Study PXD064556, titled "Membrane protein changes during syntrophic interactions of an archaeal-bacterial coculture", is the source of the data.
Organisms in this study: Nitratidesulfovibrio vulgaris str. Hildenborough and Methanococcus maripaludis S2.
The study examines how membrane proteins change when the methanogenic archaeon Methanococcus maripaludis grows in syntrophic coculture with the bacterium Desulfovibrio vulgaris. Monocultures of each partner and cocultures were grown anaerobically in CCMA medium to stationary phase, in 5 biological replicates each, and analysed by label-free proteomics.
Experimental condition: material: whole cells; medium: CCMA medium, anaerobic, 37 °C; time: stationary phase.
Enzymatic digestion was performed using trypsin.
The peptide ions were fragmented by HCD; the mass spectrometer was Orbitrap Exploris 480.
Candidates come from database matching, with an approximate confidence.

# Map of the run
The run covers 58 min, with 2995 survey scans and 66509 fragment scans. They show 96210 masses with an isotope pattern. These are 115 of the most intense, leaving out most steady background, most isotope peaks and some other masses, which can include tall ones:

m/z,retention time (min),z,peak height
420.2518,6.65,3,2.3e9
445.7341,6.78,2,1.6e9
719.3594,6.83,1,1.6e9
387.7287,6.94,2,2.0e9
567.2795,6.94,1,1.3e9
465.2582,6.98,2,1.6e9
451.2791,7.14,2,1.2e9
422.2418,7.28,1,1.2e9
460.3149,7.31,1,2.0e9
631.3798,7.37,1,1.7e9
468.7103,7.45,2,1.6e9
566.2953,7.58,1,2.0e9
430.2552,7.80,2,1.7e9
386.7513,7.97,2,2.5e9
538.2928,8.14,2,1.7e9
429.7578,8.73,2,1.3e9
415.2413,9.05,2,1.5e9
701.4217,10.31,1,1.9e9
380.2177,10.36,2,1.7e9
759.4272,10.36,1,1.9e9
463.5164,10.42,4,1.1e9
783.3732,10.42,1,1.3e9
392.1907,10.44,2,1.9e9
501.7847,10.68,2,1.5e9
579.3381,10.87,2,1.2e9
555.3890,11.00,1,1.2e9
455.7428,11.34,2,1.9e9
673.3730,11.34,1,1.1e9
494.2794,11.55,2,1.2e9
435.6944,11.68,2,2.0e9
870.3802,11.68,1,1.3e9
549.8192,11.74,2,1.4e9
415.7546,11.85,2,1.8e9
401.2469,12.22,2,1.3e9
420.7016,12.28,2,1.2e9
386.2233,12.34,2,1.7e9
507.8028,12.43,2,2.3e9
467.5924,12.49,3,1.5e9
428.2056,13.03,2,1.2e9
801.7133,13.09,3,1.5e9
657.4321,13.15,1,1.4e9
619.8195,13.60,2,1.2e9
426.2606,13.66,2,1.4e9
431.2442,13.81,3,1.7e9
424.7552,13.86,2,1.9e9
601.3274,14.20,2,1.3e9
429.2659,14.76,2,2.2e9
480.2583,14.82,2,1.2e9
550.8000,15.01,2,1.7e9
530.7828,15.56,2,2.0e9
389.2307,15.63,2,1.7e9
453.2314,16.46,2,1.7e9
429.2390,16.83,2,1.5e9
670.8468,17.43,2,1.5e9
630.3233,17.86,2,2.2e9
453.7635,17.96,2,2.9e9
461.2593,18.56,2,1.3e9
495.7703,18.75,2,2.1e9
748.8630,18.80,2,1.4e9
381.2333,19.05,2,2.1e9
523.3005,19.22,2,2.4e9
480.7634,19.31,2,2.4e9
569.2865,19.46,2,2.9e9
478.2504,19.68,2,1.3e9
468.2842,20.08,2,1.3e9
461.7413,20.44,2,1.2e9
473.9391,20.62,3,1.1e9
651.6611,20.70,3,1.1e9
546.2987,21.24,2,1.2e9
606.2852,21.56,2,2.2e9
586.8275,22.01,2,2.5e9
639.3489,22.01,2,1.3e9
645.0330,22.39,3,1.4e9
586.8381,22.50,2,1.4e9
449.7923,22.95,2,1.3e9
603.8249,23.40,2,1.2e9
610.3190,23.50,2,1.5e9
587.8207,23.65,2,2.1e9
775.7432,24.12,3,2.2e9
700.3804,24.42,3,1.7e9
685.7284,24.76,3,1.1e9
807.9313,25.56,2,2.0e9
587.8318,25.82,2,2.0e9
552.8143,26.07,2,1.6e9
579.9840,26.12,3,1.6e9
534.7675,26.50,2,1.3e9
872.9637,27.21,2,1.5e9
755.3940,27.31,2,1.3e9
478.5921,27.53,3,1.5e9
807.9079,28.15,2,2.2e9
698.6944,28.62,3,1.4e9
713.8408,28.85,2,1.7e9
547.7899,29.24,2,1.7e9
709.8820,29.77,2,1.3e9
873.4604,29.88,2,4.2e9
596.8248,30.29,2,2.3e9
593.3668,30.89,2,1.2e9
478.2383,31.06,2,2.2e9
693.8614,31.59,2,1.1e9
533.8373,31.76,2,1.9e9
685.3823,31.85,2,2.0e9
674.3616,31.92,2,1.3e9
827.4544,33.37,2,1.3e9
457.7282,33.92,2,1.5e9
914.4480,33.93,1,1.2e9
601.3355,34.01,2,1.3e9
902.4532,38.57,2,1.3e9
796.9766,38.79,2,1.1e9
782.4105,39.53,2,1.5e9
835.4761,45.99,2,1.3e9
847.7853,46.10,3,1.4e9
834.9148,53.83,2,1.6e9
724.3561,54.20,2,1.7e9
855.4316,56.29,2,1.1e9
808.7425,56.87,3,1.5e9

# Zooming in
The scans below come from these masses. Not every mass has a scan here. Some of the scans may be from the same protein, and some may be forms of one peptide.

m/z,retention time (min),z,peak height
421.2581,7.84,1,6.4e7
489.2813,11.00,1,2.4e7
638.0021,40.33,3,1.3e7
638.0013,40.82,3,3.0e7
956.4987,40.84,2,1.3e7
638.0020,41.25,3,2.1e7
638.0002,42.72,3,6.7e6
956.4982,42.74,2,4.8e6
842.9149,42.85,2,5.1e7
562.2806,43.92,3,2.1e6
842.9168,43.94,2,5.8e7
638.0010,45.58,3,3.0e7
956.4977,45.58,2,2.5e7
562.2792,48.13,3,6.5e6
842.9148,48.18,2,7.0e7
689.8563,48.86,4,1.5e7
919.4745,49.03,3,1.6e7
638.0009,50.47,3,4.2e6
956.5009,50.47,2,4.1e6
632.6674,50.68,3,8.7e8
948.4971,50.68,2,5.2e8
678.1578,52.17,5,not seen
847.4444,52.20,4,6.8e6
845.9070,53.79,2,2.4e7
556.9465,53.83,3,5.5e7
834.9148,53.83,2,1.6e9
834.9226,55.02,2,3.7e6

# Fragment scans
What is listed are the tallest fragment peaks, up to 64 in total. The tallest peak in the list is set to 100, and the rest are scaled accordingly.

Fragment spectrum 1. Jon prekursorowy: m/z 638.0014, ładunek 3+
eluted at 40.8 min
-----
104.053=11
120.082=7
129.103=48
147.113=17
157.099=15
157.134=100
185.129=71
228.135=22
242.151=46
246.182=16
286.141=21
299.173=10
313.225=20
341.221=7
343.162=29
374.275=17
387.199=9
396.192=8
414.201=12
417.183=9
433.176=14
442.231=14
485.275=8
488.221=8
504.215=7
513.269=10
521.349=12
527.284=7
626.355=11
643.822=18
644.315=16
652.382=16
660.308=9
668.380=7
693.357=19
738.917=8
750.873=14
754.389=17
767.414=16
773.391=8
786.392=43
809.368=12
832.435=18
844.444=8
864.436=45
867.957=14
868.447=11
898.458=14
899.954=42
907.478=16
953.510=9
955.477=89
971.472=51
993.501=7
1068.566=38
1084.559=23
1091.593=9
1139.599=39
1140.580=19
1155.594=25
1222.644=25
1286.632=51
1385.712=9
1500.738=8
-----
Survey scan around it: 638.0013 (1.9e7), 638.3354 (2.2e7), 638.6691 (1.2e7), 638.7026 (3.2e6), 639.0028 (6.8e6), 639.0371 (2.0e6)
Annotated peaks:
mz,ion
147.113,y1
246.182,y2
374.275,y3
521.349,y4
652.382,y5
767.414,y6
898.458,y7
955.477,y8
1068.566,y9
1139.599,y10
1286.632,y11
643.822,y11++
1385.712,y12
693.357,y12++
1500.738,y13
750.873,y13++
786.392,y14++
864.436,y16++
899.954,y17++
185.129,b2
242.151,b3
341.221,b4
527.284,b6
626.355,b7
773.391,b8
129.103,y1-H2O
1222.644,y11-CH4SO
754.389,y14-CH4SO++
832.435,y16-CH4SO++
867.957,y17-CH4SO++
157.134,a2
313.225,a4
157.099,int GV
228.135,int AGV
286.141,int VAD
299.173,int AGVA
343.162,int GVAD
417.183,int LGMD
433.176,int ADVM[Oxidation]
104.053,immonium M
120.082,immonium F
Call: IAGVADVM[Oxidation]ALGMDMFKVK (almost certain)

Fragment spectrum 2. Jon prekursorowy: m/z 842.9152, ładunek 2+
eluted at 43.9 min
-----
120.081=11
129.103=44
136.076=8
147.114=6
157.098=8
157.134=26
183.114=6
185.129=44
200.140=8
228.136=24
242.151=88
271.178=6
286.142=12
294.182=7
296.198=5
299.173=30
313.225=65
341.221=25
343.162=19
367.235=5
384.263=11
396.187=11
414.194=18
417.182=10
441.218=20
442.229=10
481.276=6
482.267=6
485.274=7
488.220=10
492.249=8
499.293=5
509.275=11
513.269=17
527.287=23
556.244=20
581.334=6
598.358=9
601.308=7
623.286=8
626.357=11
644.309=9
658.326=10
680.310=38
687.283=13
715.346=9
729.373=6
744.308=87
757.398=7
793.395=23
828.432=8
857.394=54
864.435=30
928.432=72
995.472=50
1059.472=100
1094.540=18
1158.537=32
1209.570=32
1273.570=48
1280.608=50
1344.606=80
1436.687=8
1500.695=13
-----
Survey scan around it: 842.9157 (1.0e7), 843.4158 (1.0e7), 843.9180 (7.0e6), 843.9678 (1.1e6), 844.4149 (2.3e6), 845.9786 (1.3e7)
Against scan 1, the neutral mass is about 227.17 Da lighter. Shared peaks include scan 1's b2, b3, b4, b6, b7 and y1. Shifted by that mass: that scan's y4 to 294.182 (y2 here), y11 to 1059.472 (y9 here), y12 to 1158.537 (y10 here), y13 to 1273.570 (y11 here).
Annotated peaks:
mz,ion
147.114,y1
294.182,y2
441.218,y3
556.244,y4
687.283,y5
744.308,y6
857.394,y7
928.432,y8
1059.472,y9
1158.537,y10
1273.570,y11
1344.606,y12
1500.695,y14
185.129,b2
242.151,b3
341.221,b4
527.287,b6
626.357,b7
757.398,b8
828.432,b9
129.103,y1-H2O
492.249,y4-CH4SO
623.286,y5-CH4SO
680.310,y6-CH4SO
793.395,y7-CH4SO
864.435,y8-CH4SO
995.472,y9-CH4SO
1094.540,y10-CH4SO
1209.570,y11-CH4SO
1280.608,y12-CH4SO
509.275,b6-H2O
157.134,a2
313.225,a4
499.293,a6
598.358,a7
157.098,int GV
228.136,int AGV
286.142,int VAD
299.173,int AGVA
343.162,int GVAD
417.182,int ADVM
120.081,immonium F
Call: IAGVADVMALGMDM[Oxidation]FK (almost certain)

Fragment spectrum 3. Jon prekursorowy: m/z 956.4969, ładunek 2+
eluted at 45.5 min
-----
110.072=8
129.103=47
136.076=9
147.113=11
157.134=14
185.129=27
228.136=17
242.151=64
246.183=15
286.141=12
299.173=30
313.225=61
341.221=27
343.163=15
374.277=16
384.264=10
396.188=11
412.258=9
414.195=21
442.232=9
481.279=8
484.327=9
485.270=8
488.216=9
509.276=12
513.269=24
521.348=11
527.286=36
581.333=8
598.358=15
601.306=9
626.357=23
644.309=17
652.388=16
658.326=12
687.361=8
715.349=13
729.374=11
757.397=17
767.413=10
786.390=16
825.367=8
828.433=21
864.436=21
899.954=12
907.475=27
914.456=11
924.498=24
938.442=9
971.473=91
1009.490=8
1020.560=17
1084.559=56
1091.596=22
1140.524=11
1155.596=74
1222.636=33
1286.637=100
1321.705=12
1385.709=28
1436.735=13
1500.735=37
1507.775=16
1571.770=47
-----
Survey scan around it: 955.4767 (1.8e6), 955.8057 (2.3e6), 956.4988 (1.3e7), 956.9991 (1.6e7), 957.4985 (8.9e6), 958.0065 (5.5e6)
Same neutral mass as scan 1, at another charge, but 5 min later. A modification may sit on another residue here, which would move the fragments between the two sites. Recurring here: that scan's y5, y6, y11, y12, y13, y14++, y16++ and y17++.
Annotated peaks:
mz,ion
147.113,y1
246.183,y2
374.277,y3
521.348,y4
652.388,y5
767.413,y6
914.456,y7
971.473,y8
1084.559,y9
1155.596,y10
1286.637,y11
1385.709,y12
1500.735,y13
1571.770,y14
786.390,y14++
864.436,y16++
899.954,y17++
185.129,b2
242.151,b3
341.221,b4
412.258,b5
527.286,b6
626.357,b7
757.397,b8
828.433,b9
129.103,y1-H2O
907.475,y8-CH4SO
1020.560,y9-CH4SO
1091.596,y10-CH4SO
1222.636,y11-CH4SO
1321.705,y12-CH4SO
1436.735,y13-CH4SO
1507.775,y14-CH4SO
509.276,b6-H2O
157.134,a2
313.225,a4
384.264,a5
598.358,a7
924.498,parent-CH4SO++
228.136,int AGV
286.141,int VAD
299.173,int AGVA
343.163,int GVAD
Call: IAGVADVMALGM[Oxidation]DMFKVK (almost certain)

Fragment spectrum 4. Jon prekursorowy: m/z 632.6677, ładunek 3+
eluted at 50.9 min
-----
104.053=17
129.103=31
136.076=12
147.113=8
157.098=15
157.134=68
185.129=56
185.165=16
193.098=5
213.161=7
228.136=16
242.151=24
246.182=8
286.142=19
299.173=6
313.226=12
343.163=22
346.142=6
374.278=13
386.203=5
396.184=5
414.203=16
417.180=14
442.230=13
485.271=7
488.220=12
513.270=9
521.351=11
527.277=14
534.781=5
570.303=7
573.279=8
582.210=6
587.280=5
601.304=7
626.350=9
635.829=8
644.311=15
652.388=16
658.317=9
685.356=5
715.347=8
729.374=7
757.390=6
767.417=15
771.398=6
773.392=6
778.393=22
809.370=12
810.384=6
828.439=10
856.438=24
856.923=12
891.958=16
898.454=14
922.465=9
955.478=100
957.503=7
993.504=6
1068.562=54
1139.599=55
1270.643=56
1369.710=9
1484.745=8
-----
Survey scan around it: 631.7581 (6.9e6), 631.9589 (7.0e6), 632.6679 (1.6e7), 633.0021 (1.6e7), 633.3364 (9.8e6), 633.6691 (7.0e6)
Against scan 3, this peptide measures about 16.00 Da lighter. Recurring here: scan 3's b8, b9, y1, y2, y3, y4, y5 and y6. Moved by the same mass: scan 3's y7 to 898.454, y8 to 955.478, y9 to 1068.562, y10 to 1139.599, y11 to 1270.643.
Annotated peaks:
mz,ion
147.113,y1
246.182,y2
374.278,y3
521.351,y4
652.388,y5
767.417,y6
898.454,y7
955.478,y8
1068.562,y9
534.781,y9++
1139.599,y10
570.303,y10++
1270.643,y11
635.829,y11++
1369.710,y12
685.356,y12++
1484.745,y13
778.393,y14++
856.438,y16++
891.958,y17++
185.129,b2
242.151,b3
527.277,b6
626.350,b7
757.390,b8
828.439,b9
129.103,y1-H2O
157.134,a2
157.098,int GV
228.136,int AGV
286.142,int VAD
299.173,int AGVA
343.163,int GVAD
346.142,int DVM
417.180,int ADVM
104.053,immonium M
Call: IAGVADVMALGMDMFKVK (almost certain)

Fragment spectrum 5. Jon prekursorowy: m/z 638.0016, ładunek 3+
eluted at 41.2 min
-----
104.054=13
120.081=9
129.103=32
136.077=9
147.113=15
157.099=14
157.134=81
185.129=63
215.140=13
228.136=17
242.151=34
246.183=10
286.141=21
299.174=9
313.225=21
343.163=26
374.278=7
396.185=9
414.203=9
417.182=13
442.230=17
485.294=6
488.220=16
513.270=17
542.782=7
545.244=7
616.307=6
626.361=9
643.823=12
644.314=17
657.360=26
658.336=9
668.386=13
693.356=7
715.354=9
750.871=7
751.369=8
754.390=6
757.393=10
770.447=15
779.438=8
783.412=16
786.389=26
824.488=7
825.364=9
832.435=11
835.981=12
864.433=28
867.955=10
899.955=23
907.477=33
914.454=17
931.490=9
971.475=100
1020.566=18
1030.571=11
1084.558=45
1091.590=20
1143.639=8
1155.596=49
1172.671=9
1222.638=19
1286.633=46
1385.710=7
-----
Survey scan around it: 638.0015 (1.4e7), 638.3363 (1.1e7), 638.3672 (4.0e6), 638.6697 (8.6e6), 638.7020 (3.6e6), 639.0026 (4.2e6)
The same precursor as scan 1 and at about the same time. A modification may sit on another residue here, which would move the fragments between the two sites. The peaks in common include that scan's y11, y11++, y12, y12++, y13++, y14++, y16++ and y17++.
Annotated peaks:
mz,ion
147.113,y1
246.183,y2
374.278,y3
668.386,y5
783.412,y6
914.454,y7
971.475,y8
1084.558,y9
542.782,y9++
1155.596,y10
1286.633,y11
643.823,y11++
1385.710,y12
693.356,y12++
750.871,y13++
786.389,y14++
864.433,y16++
899.955,y17++
185.129,b2
242.151,b3
757.393,b8
129.103,y1-H2O
907.477,y8-CH4SO
1020.566,y9-CH4SO
1091.590,y10-CH4SO
1222.638,y11-CH4SO
754.390,y14-CH4SO++
832.435,y16-CH4SO++
867.955,y17-CH4SO++
157.134,a2
157.099,int GV
228.136,int AGV
286.141,int VAD
299.174,int AGVA
343.163,int GVAD
417.182,int ADVM
104.054,immonium M
120.081,immonium F
751.369,y13++ isotope
Call: IAGVADVMALGMDM[Oxidation]FKVK (almost certain)

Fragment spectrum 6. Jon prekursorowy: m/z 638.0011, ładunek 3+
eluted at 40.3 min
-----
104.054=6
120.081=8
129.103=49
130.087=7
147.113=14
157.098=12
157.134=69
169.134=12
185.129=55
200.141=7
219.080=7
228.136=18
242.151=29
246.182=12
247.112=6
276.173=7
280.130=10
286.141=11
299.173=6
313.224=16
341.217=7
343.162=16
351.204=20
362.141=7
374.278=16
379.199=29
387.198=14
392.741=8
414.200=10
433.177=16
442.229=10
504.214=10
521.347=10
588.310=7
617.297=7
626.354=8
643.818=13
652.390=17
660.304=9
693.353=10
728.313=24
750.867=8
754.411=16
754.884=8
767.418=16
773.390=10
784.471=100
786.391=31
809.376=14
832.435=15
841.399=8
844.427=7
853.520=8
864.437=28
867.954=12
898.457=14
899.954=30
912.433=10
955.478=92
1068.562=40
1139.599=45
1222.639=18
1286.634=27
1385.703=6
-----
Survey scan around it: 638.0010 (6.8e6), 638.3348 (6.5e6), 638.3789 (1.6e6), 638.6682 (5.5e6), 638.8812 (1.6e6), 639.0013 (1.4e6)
Same precursor as scan 1 and at about the same time. Recurring here: that scan's y11, y11++, y12, y12++, y13++, y14++, y16++ and y17++.
Annotated peaks:
mz,ion
147.113,y1
246.182,y2
374.278,y3
521.347,y4
652.390,y5
767.418,y6
898.457,y7
955.478,y8
1068.562,y9
1139.599,y10
1286.634,y11
643.818,y11++
1385.703,y12
693.353,y12++
750.867,y13++
786.391,y14++
864.437,y16++
899.954,y17++
185.129,b2
242.151,b3
341.217,b4
626.354,b7
773.390,b8
844.427,b9
129.103,y1-H2O
130.087,y1-NH3
1222.639,y11-CH4SO
832.435,y16-CH4SO++
867.954,y17-CH4SO++
157.134,a2
313.224,a4
157.098,int GV
219.080,int M[Oxidation]A
228.136,int AGV
247.112,int VM[Oxidation]
276.173,int FK
286.141,int VAD
299.173,int AGVA
343.162,int GVAD
362.141,int DVM[Oxidation]
433.177,int ADVM[Oxidation]
104.054,immonium M
120.081,immonium F
Call: IAGVADVM[Oxidation]ALGMDMFKVK (almost certain)

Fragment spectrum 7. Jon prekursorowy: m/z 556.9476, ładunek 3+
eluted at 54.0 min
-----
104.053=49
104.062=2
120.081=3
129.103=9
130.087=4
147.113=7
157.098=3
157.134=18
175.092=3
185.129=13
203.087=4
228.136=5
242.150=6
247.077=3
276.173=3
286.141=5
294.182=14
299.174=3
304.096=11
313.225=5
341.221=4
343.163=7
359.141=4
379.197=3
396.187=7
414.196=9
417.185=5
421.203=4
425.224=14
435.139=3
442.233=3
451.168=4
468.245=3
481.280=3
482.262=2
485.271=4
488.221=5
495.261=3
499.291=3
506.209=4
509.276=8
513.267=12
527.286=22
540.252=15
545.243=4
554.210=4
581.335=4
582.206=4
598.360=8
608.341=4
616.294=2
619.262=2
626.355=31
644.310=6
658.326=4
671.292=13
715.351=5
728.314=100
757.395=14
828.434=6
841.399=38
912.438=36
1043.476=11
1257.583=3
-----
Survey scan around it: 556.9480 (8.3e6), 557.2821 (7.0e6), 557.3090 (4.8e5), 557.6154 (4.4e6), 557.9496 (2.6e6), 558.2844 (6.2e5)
Relative to scan 2, this peptide measures about 15.99 Da lighter. The peaks in common include that scan's b3, b4, b6, b7, b8, b9, y1 and y2. Moved by the same mass: scan 2's y3 to 425.224, y4 to 540.252, y5 to 671.292, y6 to 728.314, y7 to 841.399.
Annotated peaks:
mz,ion
147.113,y1
294.182,y2
425.224,y3
540.252,y4
671.292,y5
728.314,y6
841.399,y7
421.203,y7++
912.438,y8
1043.476,y9
1257.583,y11
185.129,b2
242.150,b3
341.221,b4
527.286,b6
626.355,b7
757.395,b8
828.434,b9
129.103,y1-H2O
130.087,y1-NH3
276.173,y2-H2O
509.276,b6-H2O
608.341,b7-H2O
157.134,a2
313.225,a4
499.291,a6
598.360,a7
157.098,int GV
175.092,int MA-CO
203.087,int MA
228.136,int AGV
247.077,int MD
286.141,int VAD
299.174,int AGVA
304.096,int GMD
343.163,int GVAD
417.185,int ADVM
435.139,int GMDM
104.053,immonium M
120.081,immonium F
Call: IAGVADVMALGMDMFK (almost certain)

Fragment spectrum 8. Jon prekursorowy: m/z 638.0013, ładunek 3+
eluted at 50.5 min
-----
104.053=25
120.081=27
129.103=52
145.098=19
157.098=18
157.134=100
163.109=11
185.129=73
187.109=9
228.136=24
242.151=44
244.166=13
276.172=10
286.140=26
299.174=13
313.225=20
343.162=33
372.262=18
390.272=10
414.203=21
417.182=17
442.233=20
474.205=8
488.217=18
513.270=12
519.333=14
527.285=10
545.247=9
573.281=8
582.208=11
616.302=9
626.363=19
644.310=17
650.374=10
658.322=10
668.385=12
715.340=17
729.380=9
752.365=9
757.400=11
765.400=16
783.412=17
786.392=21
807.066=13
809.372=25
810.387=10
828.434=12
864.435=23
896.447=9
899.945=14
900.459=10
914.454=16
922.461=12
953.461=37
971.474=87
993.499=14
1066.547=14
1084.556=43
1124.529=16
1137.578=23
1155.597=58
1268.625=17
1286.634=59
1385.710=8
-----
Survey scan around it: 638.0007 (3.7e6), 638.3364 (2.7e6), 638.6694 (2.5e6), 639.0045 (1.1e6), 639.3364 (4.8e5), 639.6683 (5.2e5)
The same precursor as scan 1, but 10 min later. A modification may sit on another residue here, which would move the fragments between the two sites. The peaks in common include that scan's b2, b3, b6, y11, y12, y14++, y16++ and y17++.
Annotated peaks:
mz,ion
668.385,y5
783.412,y6
914.454,y7
971.474,y8
1084.556,y9
1155.597,y10
1286.634,y11
1385.710,y12
786.392,y14++
864.435,y16++
899.945,y17++
185.129,b2
242.151,b3
527.285,b6
757.400,b8
828.434,b9
129.103,y1-H2O
765.400,y6-H2O
896.447,y7-H2O
953.461,y8-H2O
1066.547,y9-H2O
1137.578,y10-H2O
1268.625,y11-H2O
157.134,a2
157.098,int GV
228.136,int AGV
276.172,int FK
286.140,int VAD
299.174,int AGVA
343.162,int GVAD
417.182,int ADVM
104.053,immonium M
120.081,immonium F
Call: IAGVADVMALGMDM[Oxidation]FKVK (almost certain)

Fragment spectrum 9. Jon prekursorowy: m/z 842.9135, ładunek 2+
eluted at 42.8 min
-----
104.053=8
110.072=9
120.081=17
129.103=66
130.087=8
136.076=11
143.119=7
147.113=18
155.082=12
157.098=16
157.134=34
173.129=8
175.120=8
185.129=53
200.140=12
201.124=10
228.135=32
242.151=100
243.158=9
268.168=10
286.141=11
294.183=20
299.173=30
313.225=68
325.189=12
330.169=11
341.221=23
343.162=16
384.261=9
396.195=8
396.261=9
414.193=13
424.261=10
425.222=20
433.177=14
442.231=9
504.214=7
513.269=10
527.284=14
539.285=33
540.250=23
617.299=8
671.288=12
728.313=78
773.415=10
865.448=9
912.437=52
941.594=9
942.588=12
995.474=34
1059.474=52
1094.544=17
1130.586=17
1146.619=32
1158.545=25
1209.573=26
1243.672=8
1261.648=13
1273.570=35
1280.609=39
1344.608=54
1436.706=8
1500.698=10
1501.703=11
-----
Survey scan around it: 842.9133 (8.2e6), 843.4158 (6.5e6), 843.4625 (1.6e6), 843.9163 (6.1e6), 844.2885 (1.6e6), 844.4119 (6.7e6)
Same precursor as scan 2. A modification may sit on another residue here, which would move the fragments between the two sites. The peaks in common include scan 2's b6, y1, y2, y9, y10, y11, y12 and y14.
Annotated peaks:
mz,ion
147.113,y1
294.183,y2
425.222,y3
540.250,y4
671.288,y5
728.313,y6
912.437,y8
1059.474,y9
1158.545,y10
1273.570,y11
1344.608,y12
1500.698,y14
185.129,b2
242.151,b3
341.221,b4
527.284,b6
129.103,y1-H2O
130.087,y1-NH3
995.474,y9-CH4SO
1094.544,y10-CH4SO
1209.573,y11-CH4SO
1280.609,y12-CH4SO
1436.706,y14-CH4SO
157.134,a2
313.225,a4
157.098,int GV
228.135,int AGV
286.141,int VAD
299.173,int AGVA
343.162,int GVAD
433.177,int ADVM[Oxidation]
104.053,immonium M
120.081,immonium F
1501.703,y14 isotope
Call: IAGVADVM[Oxidation]ALGMDMFK (almost certain)

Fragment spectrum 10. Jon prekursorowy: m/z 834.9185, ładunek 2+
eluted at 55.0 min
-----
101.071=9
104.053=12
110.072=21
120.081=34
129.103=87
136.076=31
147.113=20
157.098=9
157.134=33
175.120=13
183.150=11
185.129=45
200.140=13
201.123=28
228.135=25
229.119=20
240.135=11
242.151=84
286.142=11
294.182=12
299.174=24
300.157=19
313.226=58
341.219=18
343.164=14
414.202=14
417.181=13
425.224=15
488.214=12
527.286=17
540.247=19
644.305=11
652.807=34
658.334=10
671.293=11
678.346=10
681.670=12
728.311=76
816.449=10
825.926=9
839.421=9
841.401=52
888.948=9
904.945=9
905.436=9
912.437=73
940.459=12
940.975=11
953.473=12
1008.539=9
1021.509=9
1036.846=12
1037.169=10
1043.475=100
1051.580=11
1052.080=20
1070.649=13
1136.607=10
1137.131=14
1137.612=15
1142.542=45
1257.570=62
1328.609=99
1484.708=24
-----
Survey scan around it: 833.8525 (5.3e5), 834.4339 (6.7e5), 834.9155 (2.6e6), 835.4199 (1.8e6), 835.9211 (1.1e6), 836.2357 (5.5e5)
Same neutral mass as scan 7, in a different charge state. Recurring here: that scan's y3, y4, y5, y6, y7, y8, y9 and y11.
Annotated peaks:
mz,ion
147.113,y1
294.182,y2
425.224,y3
540.247,y4
671.293,y5
728.311,y6
841.401,y7
912.437,y8
1043.475,y9
1142.542,y10
1257.570,y11
1328.609,y12
1484.708,y14
185.129,b2
242.151,b3
341.219,b4
527.286,b6
129.103,y1-H2O
157.134,a2
313.226,a4
157.098,int GV
228.135,int AGV
286.142,int VAD
299.174,int AGVA
343.164,int GVAD
417.181,int ADVM
104.053,immonium M
120.081,immonium F
Call: IAGVADVMALGMDMFK (almost certain)

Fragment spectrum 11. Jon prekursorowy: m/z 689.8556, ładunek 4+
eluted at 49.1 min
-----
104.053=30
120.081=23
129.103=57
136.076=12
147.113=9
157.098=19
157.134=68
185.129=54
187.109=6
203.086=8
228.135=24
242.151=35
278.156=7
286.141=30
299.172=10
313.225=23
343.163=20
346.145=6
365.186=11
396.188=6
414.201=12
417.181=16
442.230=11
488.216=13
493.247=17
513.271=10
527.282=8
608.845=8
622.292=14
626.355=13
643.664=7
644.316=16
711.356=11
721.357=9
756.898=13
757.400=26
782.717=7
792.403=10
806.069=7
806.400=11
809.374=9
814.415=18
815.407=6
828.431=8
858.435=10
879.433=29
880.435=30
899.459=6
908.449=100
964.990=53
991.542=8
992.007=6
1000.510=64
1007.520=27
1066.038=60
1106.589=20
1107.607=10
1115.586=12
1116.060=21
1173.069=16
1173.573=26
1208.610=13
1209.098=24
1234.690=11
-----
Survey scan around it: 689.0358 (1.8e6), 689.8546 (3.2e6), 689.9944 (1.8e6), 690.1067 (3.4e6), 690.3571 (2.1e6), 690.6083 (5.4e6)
Against scan 4, the neutral mass is about 860.41 Da heavier. Recurring here: scan 4's b2, b3, b6, b7, b8, b9 and y1. Shifted by that mass, divided by the ion's charge: scan 4's y2 to 1106.589 (y11 here), y3 to 1234.690 (y12 here), y9++ to 964.990 (y18++ here), y10++ to 1000.510 (y19++ here), y11++ to 1066.038 (y20++ here).
Annotated peaks:
mz,ion
147.113,y1
278.156,y2
365.186,y3
493.247,y5
622.292,y6
721.357,y7
792.403,y8
879.433,y9
1007.520,y10
1106.589,y11
1234.690,y12
756.898,y14++
814.415,y15++
908.449,y17++
964.990,y18++
643.664,y18+++
1000.510,y19++
1066.038,y20++
1173.069,y22++
1208.610,y23++
806.069,y23+++
185.129,b2
242.151,b3
527.282,b6
626.355,b7
757.400,b8
828.431,b9
129.103,y1-H2O
608.845,y12-H2O++
899.459,y17-H2O++
992.007,y19-NH3++
157.134,a2
157.098,int GV
203.086,int MA
228.135,int AGV
286.141,int VAD
299.172,int AGVA
343.163,int GVAD
346.145,int DVM
417.181,int ADVM
104.053,immonium M
120.081,immonium F
806.400,y23+++ isotope
880.435,y9 isotope
1173.573,y22++ isotope
Call: IAGVADVMALGMDMFKVKSAVEGASMK (almost certain)

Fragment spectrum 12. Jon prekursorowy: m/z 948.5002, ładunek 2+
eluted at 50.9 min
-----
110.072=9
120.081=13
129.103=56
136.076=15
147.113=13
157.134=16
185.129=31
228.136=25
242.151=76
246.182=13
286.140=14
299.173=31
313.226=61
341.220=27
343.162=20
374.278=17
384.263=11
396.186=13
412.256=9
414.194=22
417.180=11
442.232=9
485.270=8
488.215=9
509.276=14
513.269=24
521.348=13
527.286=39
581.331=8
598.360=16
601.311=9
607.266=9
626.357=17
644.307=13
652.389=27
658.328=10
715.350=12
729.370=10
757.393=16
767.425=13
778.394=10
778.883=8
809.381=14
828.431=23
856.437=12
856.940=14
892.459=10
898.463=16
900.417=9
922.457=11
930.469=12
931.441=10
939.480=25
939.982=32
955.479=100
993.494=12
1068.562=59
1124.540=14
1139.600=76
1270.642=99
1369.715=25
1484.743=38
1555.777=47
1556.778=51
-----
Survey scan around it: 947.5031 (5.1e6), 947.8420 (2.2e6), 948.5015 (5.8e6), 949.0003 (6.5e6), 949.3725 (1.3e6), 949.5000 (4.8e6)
Same neutral mass as scan 4, at another charge and at about the same time. Recurring here: that scan's y8, y9, y10, y11, y12, y13, y14++ and y16++.
Annotated peaks:
mz,ion
147.113,y1
246.182,y2
374.278,y3
521.348,y4
652.389,y5
767.425,y6
898.463,y7
955.479,y8
1068.562,y9
1139.600,y10
1270.642,y11
1369.715,y12
1484.743,y13
1555.777,y14
778.394,y14++
856.437,y16++
185.129,b2
242.151,b3
341.220,b4
412.256,b5
527.286,b6
626.357,b7
757.393,b8
828.431,b9
129.103,y1-H2O
509.276,b6-H2O
157.134,a2
313.226,a4
384.263,a5
598.360,a7
939.982,parent-NH3++
228.136,int AGV
286.140,int VAD
299.173,int AGVA
343.162,int GVAD
417.180,int ADVM
120.081,immonium F
856.940,y16++ isotope
1556.778,y14 isotope
Call: IAGVADVMALGMDMFKVK (almost certain)

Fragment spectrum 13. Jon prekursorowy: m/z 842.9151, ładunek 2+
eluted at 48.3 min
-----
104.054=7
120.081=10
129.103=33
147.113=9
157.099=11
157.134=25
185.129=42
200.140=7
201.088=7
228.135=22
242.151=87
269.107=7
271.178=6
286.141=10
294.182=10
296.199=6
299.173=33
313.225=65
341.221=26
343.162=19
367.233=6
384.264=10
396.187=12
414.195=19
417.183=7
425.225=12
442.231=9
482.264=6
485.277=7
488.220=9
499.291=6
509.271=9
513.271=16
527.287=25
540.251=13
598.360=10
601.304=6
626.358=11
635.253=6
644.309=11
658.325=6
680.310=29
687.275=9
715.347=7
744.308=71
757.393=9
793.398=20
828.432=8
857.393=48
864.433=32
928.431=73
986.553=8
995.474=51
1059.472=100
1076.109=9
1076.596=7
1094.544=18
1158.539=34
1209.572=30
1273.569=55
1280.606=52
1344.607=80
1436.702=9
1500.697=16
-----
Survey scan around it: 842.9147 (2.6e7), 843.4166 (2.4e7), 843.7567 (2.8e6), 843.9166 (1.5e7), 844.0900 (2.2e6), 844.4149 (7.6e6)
The same precursor as scan 2, but 4 min later. A modification may sit on another residue here, which would move the fragments between the two sites. The peaks in common include that scan's y6, y7, y8, y9, y10, y11, y12 and y14.
Annotated peaks:
mz,ion
147.113,y1
294.182,y2
425.225,y3
540.251,y4
744.308,y6
857.393,y7
928.431,y8
1059.472,y9
1158.539,y10
1273.569,y11
1344.607,y12
1500.697,y14
185.129,b2
242.151,b3
341.221,b4
527.287,b6
626.358,b7
757.393,b8
828.432,b9
129.103,y1-H2O
680.310,y6-CH4SO
793.398,y7-CH4SO
864.433,y8-CH4SO
995.474,y9-CH4SO
1094.544,y10-CH4SO
1209.572,y11-CH4SO
1280.606,y12-CH4SO
1436.702,y14-CH4SO
509.271,b6-H2O
157.134,a2
313.225,a4
499.291,a6
598.360,a7
157.099,int GV
228.135,int AGV
286.141,int VAD
299.173,int AGVA
343.162,int GVAD
417.183,int ADVM
104.054,immonium M
120.081,immonium F
Call: IAGVADVMALGM[Oxidation]DMFK (almost certain)

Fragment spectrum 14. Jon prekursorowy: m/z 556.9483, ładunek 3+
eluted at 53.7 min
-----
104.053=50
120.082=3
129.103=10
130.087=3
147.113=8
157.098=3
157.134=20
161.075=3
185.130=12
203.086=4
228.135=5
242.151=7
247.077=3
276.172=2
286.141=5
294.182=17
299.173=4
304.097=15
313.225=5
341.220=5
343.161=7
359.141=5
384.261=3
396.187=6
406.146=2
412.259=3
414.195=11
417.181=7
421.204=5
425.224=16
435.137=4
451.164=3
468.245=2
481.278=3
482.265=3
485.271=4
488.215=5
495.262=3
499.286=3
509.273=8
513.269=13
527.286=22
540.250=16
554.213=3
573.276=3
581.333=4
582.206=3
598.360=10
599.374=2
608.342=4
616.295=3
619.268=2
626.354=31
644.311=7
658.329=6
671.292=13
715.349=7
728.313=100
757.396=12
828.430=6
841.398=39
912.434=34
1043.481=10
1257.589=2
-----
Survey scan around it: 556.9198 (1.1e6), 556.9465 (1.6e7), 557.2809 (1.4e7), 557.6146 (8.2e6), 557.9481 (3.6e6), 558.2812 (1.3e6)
The same neutral mass as scan 10, in a different charge state. The peaks in common include that scan's y2, y3, y4, y5, y6, y7, y8 and y9.
Annotated peaks:
mz,ion
147.113,y1
294.182,y2
425.224,y3
540.250,y4
671.292,y5
728.313,y6
841.398,y7
421.204,y7++
912.434,y8
1043.481,y9
185.130,b2
242.151,b3
341.220,b4
412.259,b5
527.286,b6
626.354,b7
757.396,b8
828.430,b9
129.103,y1-H2O
130.087,y1-NH3
276.172,y2-H2O
509.273,b6-H2O
608.342,b7-H2O
157.134,a2
313.225,a4
384.261,a5
598.360,a7
157.098,int GV
203.086,int MA
228.135,int AGV
247.077,int MD
286.141,int VAD
299.173,int AGVA
304.097,int GMD
343.161,int GVAD
417.181,int ADVM
435.137,int GMDM
104.053,immonium M
120.082,immonium F
Call: IAGVADVMALGMDMFK (almost certain)

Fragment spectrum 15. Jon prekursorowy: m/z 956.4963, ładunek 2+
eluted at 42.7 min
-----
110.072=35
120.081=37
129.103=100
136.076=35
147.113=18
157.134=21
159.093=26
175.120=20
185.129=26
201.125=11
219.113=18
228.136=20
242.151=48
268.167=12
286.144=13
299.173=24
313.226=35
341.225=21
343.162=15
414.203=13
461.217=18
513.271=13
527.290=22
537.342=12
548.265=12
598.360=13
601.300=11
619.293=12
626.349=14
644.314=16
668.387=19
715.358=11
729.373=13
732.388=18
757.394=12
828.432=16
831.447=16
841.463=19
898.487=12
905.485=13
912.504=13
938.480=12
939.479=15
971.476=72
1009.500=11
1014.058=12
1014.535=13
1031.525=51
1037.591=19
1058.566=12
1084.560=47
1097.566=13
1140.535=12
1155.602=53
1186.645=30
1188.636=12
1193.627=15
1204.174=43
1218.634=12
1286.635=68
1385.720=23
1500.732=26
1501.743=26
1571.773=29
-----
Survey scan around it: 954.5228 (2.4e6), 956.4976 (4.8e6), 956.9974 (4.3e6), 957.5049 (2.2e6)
Same precursor as scan 3, but 3 min earlier. A modification may sit on another residue here, which would move the fragments between the two sites. Shared peaks include that scan's y1, y8, y9, y10, y11, y12, y13 and y14.
Annotated peaks:
mz,ion
147.113,y1
668.387,y5
971.476,y8
1084.560,y9
1155.602,y10
1286.635,y11
1385.720,y12
1500.732,y13
1571.773,y14
185.129,b2
242.151,b3
341.225,b4
527.290,b6
626.349,b7
757.394,b8
828.432,b9
129.103,y1-H2O
157.134,a2
313.226,a4
598.360,a7
228.136,int AGV
286.144,int VAD
299.173,int AGVA
343.162,int GVAD
120.081,immonium F
1501.743,y13 isotope
Call: IAGVADVMALGMDM[Oxidation]FKVK (almost certain)

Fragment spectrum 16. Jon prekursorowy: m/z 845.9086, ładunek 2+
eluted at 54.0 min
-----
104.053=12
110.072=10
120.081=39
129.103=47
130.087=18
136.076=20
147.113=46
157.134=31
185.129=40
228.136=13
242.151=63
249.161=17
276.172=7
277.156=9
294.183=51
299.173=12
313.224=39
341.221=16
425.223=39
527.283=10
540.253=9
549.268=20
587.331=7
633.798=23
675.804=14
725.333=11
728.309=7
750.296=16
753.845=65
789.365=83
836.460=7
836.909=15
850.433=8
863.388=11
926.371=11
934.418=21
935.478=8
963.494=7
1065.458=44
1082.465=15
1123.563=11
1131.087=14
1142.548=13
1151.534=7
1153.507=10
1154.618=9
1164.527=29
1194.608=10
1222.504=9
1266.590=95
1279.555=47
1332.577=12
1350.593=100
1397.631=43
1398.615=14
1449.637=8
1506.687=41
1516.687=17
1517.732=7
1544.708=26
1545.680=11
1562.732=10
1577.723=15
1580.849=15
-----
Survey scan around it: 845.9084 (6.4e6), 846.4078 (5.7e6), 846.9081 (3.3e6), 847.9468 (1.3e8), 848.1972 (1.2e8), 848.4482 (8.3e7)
Annotated peaks: none
Call: no peptide assigned

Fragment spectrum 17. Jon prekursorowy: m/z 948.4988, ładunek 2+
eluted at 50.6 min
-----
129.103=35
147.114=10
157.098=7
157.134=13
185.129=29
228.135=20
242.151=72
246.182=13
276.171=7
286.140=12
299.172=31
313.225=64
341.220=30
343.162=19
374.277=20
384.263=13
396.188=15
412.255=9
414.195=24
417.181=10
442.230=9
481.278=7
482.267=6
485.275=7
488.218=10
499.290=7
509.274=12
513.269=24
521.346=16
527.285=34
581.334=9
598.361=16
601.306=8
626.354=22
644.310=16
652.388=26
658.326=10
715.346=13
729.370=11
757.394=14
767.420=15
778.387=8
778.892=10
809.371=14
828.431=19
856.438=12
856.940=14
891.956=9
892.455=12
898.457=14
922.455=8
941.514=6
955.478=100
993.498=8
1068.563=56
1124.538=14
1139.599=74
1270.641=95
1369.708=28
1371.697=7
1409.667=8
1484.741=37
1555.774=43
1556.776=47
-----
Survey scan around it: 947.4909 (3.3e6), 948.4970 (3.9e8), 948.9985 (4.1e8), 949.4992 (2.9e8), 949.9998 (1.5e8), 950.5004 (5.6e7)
The same neutral mass as scan 4, at another charge and at about the same time. Recurring here: that scan's y9, y10, y11, y12, y13, y14++, y16++ and y17++.
Annotated peaks:
mz,ion
147.114,y1
246.182,y2
374.277,y3
521.346,y4
652.388,y5
767.420,y6
898.457,y7
955.478,y8
1068.563,y9
1139.599,y10
1270.641,y11
1369.708,y12
1484.741,y13
1555.774,y14
778.387,y14++
856.438,y16++
891.956,y17++
185.129,b2
242.151,b3
341.220,b4
412.255,b5
527.285,b6
626.354,b7
757.394,b8
828.431,b9
941.514,b10
129.103,y1-H2O
509.274,b6-H2O
157.134,a2
313.225,a4
384.263,a5
499.290,a6
598.361,a7
157.098,int GV
228.135,int AGV
276.171,int FK
286.140,int VAD
299.172,int AGVA
343.162,int GVAD
417.181,int ADVM
778.892,y14++ isotope
856.940,y16++ isotope
892.455,y17++ isotope
1556.776,y14 isotope
Call: IAGVADVMALGMDMFKVK (almost certain)

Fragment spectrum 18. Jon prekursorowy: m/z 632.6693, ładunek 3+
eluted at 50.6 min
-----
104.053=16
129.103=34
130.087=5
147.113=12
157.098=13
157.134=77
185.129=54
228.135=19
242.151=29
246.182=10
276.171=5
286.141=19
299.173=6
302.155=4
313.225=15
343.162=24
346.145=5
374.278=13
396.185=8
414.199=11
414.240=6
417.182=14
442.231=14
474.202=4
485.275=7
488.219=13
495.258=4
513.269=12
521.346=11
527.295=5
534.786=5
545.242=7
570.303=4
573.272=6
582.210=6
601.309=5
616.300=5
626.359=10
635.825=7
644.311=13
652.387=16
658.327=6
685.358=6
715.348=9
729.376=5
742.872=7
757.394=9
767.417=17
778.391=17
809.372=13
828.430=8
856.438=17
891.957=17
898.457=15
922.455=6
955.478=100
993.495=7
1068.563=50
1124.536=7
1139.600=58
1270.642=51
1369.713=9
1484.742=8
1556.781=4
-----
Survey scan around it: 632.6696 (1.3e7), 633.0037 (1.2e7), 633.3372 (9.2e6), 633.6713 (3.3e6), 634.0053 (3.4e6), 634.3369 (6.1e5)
The same neutral mass as scan 12, at another charge and at about the same time. Recurring here: that scan's y8, y9, y10, y11, y12, y13, y14++ and y16++.
Annotated peaks:
mz,ion
147.113,y1
246.182,y2
374.278,y3
521.346,y4
652.387,y5
767.417,y6
898.457,y7
955.478,y8
1068.563,y9
534.786,y9++
1139.600,y10
570.303,y10++
1270.642,y11
635.825,y11++
1369.713,y12
685.358,y12++
1484.742,y13
742.872,y13++
778.391,y14++
856.438,y16++
891.957,y17++
185.129,b2
242.151,b3
626.359,b7
757.394,b8
828.430,b9
129.103,y1-H2O
130.087,y1-NH3
157.134,a2
157.098,int GV
228.135,int AGV
276.171,int FK
286.141,int VAD
299.173,int AGVA
302.155,int VMA
343.162,int GVAD
346.145,int DVM
417.182,int ADVM
104.053,immonium M
Call: IAGVADVMALGMDMFKVK (almost certain)

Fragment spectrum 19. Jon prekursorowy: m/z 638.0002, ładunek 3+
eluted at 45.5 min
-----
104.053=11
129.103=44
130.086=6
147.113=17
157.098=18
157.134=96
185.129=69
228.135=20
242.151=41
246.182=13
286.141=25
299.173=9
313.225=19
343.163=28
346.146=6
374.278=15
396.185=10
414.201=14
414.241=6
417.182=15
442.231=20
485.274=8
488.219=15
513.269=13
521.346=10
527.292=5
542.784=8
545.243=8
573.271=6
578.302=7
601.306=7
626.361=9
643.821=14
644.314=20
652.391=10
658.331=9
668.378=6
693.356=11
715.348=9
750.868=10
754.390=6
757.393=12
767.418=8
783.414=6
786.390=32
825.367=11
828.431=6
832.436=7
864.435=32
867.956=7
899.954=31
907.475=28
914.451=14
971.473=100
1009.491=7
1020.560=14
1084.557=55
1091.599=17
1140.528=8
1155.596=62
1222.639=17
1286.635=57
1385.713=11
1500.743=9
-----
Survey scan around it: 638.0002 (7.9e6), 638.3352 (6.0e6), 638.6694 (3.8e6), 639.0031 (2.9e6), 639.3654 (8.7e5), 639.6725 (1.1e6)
The same neutral mass as scan 3, at another charge and at about the same time. The peaks in common include that scan's y9, y10, y11, y12, y13, y14++, y16++ and y17++.
Annotated peaks:
mz,ion
147.113,y1
246.182,y2
374.278,y3
521.346,y4
652.391,y5
767.418,y6
914.451,y7
971.473,y8
1084.557,y9
542.784,y9++
1155.596,y10
578.302,y10++
1286.635,y11
643.821,y11++
1385.713,y12
693.356,y12++
1500.743,y13
750.868,y13++
786.390,y14++
864.435,y16++
899.954,y17++
185.129,b2
242.151,b3
757.393,b8
828.431,b9
129.103,y1-H2O
130.086,y1-NH3
907.475,y8-CH4SO
1020.560,y9-CH4SO
1091.599,y10-CH4SO
1222.639,y11-CH4SO
754.390,y14-CH4SO++
832.436,y16-CH4SO++
867.956,y17-CH4SO++
157.134,a2
157.098,int GV
228.135,int AGV
286.141,int VAD
299.173,int AGVA
343.163,int GVAD
346.146,int DVM
417.182,int ADVM
104.053,immonium M
Call: IAGVADVMALGM[Oxidation]DMFKVK (about even); alternatively IAGVADVMALGMDM[Oxidation]FKVK (about even)

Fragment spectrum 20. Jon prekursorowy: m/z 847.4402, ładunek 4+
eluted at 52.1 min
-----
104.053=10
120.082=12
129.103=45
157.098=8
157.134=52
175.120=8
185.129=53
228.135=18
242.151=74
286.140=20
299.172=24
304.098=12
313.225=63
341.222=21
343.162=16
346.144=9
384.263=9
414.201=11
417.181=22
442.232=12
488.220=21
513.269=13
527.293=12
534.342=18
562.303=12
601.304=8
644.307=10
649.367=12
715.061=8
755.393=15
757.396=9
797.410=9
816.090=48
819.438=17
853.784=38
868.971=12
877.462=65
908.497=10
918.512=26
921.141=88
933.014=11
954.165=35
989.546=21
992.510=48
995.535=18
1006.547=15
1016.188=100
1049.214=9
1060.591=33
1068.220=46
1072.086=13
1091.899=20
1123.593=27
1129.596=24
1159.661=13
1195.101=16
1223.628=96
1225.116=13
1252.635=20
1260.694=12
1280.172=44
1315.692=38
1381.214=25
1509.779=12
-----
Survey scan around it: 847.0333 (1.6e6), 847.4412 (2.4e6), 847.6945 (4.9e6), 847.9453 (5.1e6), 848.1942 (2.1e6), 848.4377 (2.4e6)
Compared with scan 11, the neutral mass is about 630.34 Da heavier. Shared peaks include that scan's b2, b3, b6 and b8. Moved by the same mass: scan 11's y2 to 908.497 (y7 here), y3 to 995.535 (y8 here), y5 to 1123.593 (y10 here), y6 to 1252.635 (y11 here), y9 to 1509.779 (y14 here).
Annotated peaks:
mz,ion
175.120,y1
534.342,y4
649.367,y5
908.497,y7
995.535,y8
1123.593,y10
562.303,y10++
1252.635,y11
1509.779,y14
755.393,y14++
819.438,y15++
868.971,y16++
933.014,y17++
1006.547,y18++
1072.086,y19++
715.061,y19+++
1195.101,y21++
1223.628,y22++
816.090,y22+++
1280.172,y23++
853.784,y23+++
1315.692,y24++
877.462,y24+++
1381.214,y25++
921.141,y25+++
954.165,y26+++
992.510,y27+++
1016.188,y28+++
1049.214,y29+++
1068.220,y30+++
1091.899,y31+++
185.129,b2
242.151,b3
341.222,b4
527.293,b6
757.396,b8
1129.596,b12
157.134,a2
313.225,a4
129.103,int GV-CO
157.098,int GV
228.135,int AGV
286.140,int VAD
299.172,int AGVA
343.162,int GVAD
346.144,int DVM
417.181,int ADVM
104.053,immonium M
120.082,immonium F
Call: IAGVADVMALGMDMFKVKSAVEGASMKDLVFR (almost certain)
Apparently also in the isolation window: DMGMTVAAGMAIQVTAK (2+), giving b3 304.098, y9 918.512, y10 989.546, y11 1060.591, y12 1159.661

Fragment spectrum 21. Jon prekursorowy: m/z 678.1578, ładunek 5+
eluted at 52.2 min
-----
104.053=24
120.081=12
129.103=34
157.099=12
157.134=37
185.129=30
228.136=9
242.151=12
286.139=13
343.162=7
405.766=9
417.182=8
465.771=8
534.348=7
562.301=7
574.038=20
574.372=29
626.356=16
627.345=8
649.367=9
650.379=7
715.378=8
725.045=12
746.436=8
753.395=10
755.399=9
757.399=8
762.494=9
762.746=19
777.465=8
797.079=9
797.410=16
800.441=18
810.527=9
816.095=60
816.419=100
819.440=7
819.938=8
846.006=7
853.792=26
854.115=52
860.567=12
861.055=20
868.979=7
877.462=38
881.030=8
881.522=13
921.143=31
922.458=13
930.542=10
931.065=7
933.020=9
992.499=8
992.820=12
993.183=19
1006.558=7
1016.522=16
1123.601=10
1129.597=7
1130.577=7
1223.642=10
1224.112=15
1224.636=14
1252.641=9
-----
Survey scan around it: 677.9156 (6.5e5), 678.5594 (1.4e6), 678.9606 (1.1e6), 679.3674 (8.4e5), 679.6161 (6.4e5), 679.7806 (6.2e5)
Same neutral mass as scan 20, in a different charge state and at about the same time. Recurring here: scan 20's y17++, y18++, y22++, y22+++, y23+++, y24+++, y25+++ and y27+++.
Annotated peaks:
mz,ion
534.348,y4
649.367,y5
777.465,y6
1123.601,y10
562.301,y10++
1252.641,y11
755.399,y14++
819.440,y15++
868.979,y16++
933.020,y17++
1006.558,y18++
753.395,y20+++
797.079,y21+++
1223.642,y22++
816.095,y22+++
853.792,y23+++
877.462,y24+++
921.143,y25+++
992.499,y27+++
185.129,b2
242.151,b3
626.356,b7
757.399,b8
1129.597,b12
157.134,a2
129.103,int GV-CO
157.099,int GV
228.136,int AGV
286.139,int VAD
343.162,int GVAD
417.182,int ADVM
104.053,immonium M
120.081,immonium F
797.410,y21+++ isotope
819.938,y15++ isotope
Call: IAGVADVMALGMDMFKVKSAVEGASMKDLVFR (almost certain)

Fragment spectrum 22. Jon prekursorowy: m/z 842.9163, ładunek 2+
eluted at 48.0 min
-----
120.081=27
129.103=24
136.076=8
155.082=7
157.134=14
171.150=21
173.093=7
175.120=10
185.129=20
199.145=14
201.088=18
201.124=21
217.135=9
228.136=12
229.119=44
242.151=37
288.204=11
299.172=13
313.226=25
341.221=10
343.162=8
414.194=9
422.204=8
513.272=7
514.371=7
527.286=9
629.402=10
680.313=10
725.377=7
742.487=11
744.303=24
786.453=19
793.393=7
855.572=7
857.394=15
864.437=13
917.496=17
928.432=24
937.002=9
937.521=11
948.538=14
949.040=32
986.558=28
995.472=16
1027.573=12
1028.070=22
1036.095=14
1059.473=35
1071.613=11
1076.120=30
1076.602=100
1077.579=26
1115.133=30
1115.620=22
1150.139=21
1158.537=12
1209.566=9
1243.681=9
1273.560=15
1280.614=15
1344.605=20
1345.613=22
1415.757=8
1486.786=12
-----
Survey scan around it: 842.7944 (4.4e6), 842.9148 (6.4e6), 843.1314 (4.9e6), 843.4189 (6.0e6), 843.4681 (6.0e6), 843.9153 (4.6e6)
Same precursor as scan 2, but 4 min later. Shared peaks include that scan's b6, y6, y7, y8, y9, y10, y11 and y12.
Annotated peaks:
mz,ion
744.303,y6
857.394,y7
928.432,y8
1059.473,y9
1158.537,y10
1273.560,y11
1344.605,y12
185.129,b2
242.151,b3
341.221,b4
527.286,b6
129.103,y1-H2O
680.313,y6-CH4SO
793.393,y7-CH4SO
864.437,y8-CH4SO
995.472,y9-CH4SO
1209.566,y11-CH4SO
1280.614,y12-CH4SO
157.134,a2
313.226,a4
228.136,int AGV
299.172,int AGVA
343.162,int GVAD
120.081,immonium F
1345.613,y12 isotope
Call: IAGVADVMALGMDM[Oxidation]FK (about even); alternatively IAGVADVMALGM[Oxidation]DMFK (less likely)

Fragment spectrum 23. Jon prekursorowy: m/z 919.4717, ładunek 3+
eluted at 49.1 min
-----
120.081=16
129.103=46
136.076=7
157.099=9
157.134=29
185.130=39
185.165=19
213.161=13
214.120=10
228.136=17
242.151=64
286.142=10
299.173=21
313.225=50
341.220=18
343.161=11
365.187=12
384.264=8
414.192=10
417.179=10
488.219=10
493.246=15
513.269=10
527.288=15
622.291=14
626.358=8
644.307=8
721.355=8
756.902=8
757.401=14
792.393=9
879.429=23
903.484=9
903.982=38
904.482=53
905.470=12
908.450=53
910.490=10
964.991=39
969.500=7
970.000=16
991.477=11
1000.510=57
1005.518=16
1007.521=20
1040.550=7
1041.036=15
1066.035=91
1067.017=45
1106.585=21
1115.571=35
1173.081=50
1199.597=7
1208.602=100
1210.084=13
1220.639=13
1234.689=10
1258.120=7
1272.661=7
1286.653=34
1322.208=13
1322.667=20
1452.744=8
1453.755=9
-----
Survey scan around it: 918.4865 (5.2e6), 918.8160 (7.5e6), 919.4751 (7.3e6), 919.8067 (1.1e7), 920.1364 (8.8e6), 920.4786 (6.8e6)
Same neutral mass as scan 11, at another charge and at about the same time. The peaks in common include that scan's y12, y14++, y17++, y18++, y19++, y20++, y22++ and y23++.
Annotated peaks:
mz,ion
365.187,y3
493.246,y5
622.291,y6
721.355,y7
792.393,y8
879.429,y9
1007.521,y10
1106.585,y11
1234.689,y12
756.902,y14++
908.450,y17++
964.991,y18++
1000.510,y19++
1066.035,y20++
1115.571,y21++
1173.081,y22++
1208.602,y23++
1258.120,y24++
1286.653,y25++
185.130,b2
242.151,b3
341.220,b4
527.288,b6
626.358,b7
757.401,b8
129.103,y1-H2O
1199.597,y23-H2O++
157.134,a2
313.225,a4
157.099,int GV
228.136,int AGV
286.142,int VAD
299.173,int AGVA
343.161,int GVAD
120.081,immonium F
Call: IAGVADVMALGMDMFKVKSAVEGASMK (almost certain)

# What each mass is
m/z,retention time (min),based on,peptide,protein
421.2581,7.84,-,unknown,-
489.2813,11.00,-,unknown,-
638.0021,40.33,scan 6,IAGVADVM[Oxidation]ALGMDMFKVK,ppaC
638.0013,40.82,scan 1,IAGVADVM[Oxidation]ALGMDMFKVK,ppaC
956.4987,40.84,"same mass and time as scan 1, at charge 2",IAGVADVM[Oxidation]ALGMDMFKVK,ppaC
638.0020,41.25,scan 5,IAGVADVMALGMDM[Oxidation]FKVK,ppaC
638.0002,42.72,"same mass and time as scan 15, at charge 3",IAGVADVMALGMDM[Oxidation]FKVK,ppaC
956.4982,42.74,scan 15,IAGVADVMALGMDM[Oxidation]FKVK,ppaC
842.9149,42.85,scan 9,IAGVADVM[Oxidation]ALGMDMFK,ppaC
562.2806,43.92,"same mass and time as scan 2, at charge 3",IAGVADVMALGMDM[Oxidation]FK,ppaC
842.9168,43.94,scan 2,IAGVADVMALGMDM[Oxidation]FK,ppaC
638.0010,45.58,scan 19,IAGVADVMALGM[Oxidation]DMFKVK (site uncertain),ppaC
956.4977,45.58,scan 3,IAGVADVMALGM[Oxidation]DMFKVK,ppaC
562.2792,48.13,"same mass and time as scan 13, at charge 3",IAGVADVMALGM[Oxidation]DMFK,ppaC
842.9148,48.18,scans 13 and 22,IAGVADVMALGM[Oxidation]DMFK,ppaC
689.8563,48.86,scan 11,IAGVADVMALGMDMFKVKSAVEGASMK,ppaC
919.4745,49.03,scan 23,IAGVADVMALGMDMFKVKSAVEGASMK,ppaC
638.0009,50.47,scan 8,IAGVADVMALGMDM[Oxidation]FKVK,ppaC
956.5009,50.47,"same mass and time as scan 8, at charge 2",IAGVADVMALGMDM[Oxidation]FKVK,ppaC
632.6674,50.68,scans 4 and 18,IAGVADVMALGMDMFKVK,ppaC
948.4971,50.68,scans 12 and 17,IAGVADVMALGMDMFKVK,ppaC
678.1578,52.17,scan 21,IAGVADVMALGMDMFKVKSAVEGASMKDLVFR,ppaC
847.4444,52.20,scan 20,IAGVADVMALGMDMFKVKSAVEGASMKDLVFR,ppaC
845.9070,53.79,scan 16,unknown,-
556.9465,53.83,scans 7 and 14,IAGVADVMALGMDMFK,ppaC
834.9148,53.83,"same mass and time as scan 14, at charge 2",IAGVADVMALGMDMFK,ppaC
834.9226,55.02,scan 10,IAGVADVMALGMDMFK,ppaC

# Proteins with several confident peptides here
- Scans 1, 2, 3, 4, 5, 6, 7, 8, 9, 10, 11, 12, 13, 14, 15, 17, 18, 19, 20, 21, 22 and 23: 4 peptides of inorganic diphosphatase (ppaC, Q72BJ9, Nitratidesulfovibrio vulgaris). These scans cover residues 169-200 of its 306 residues.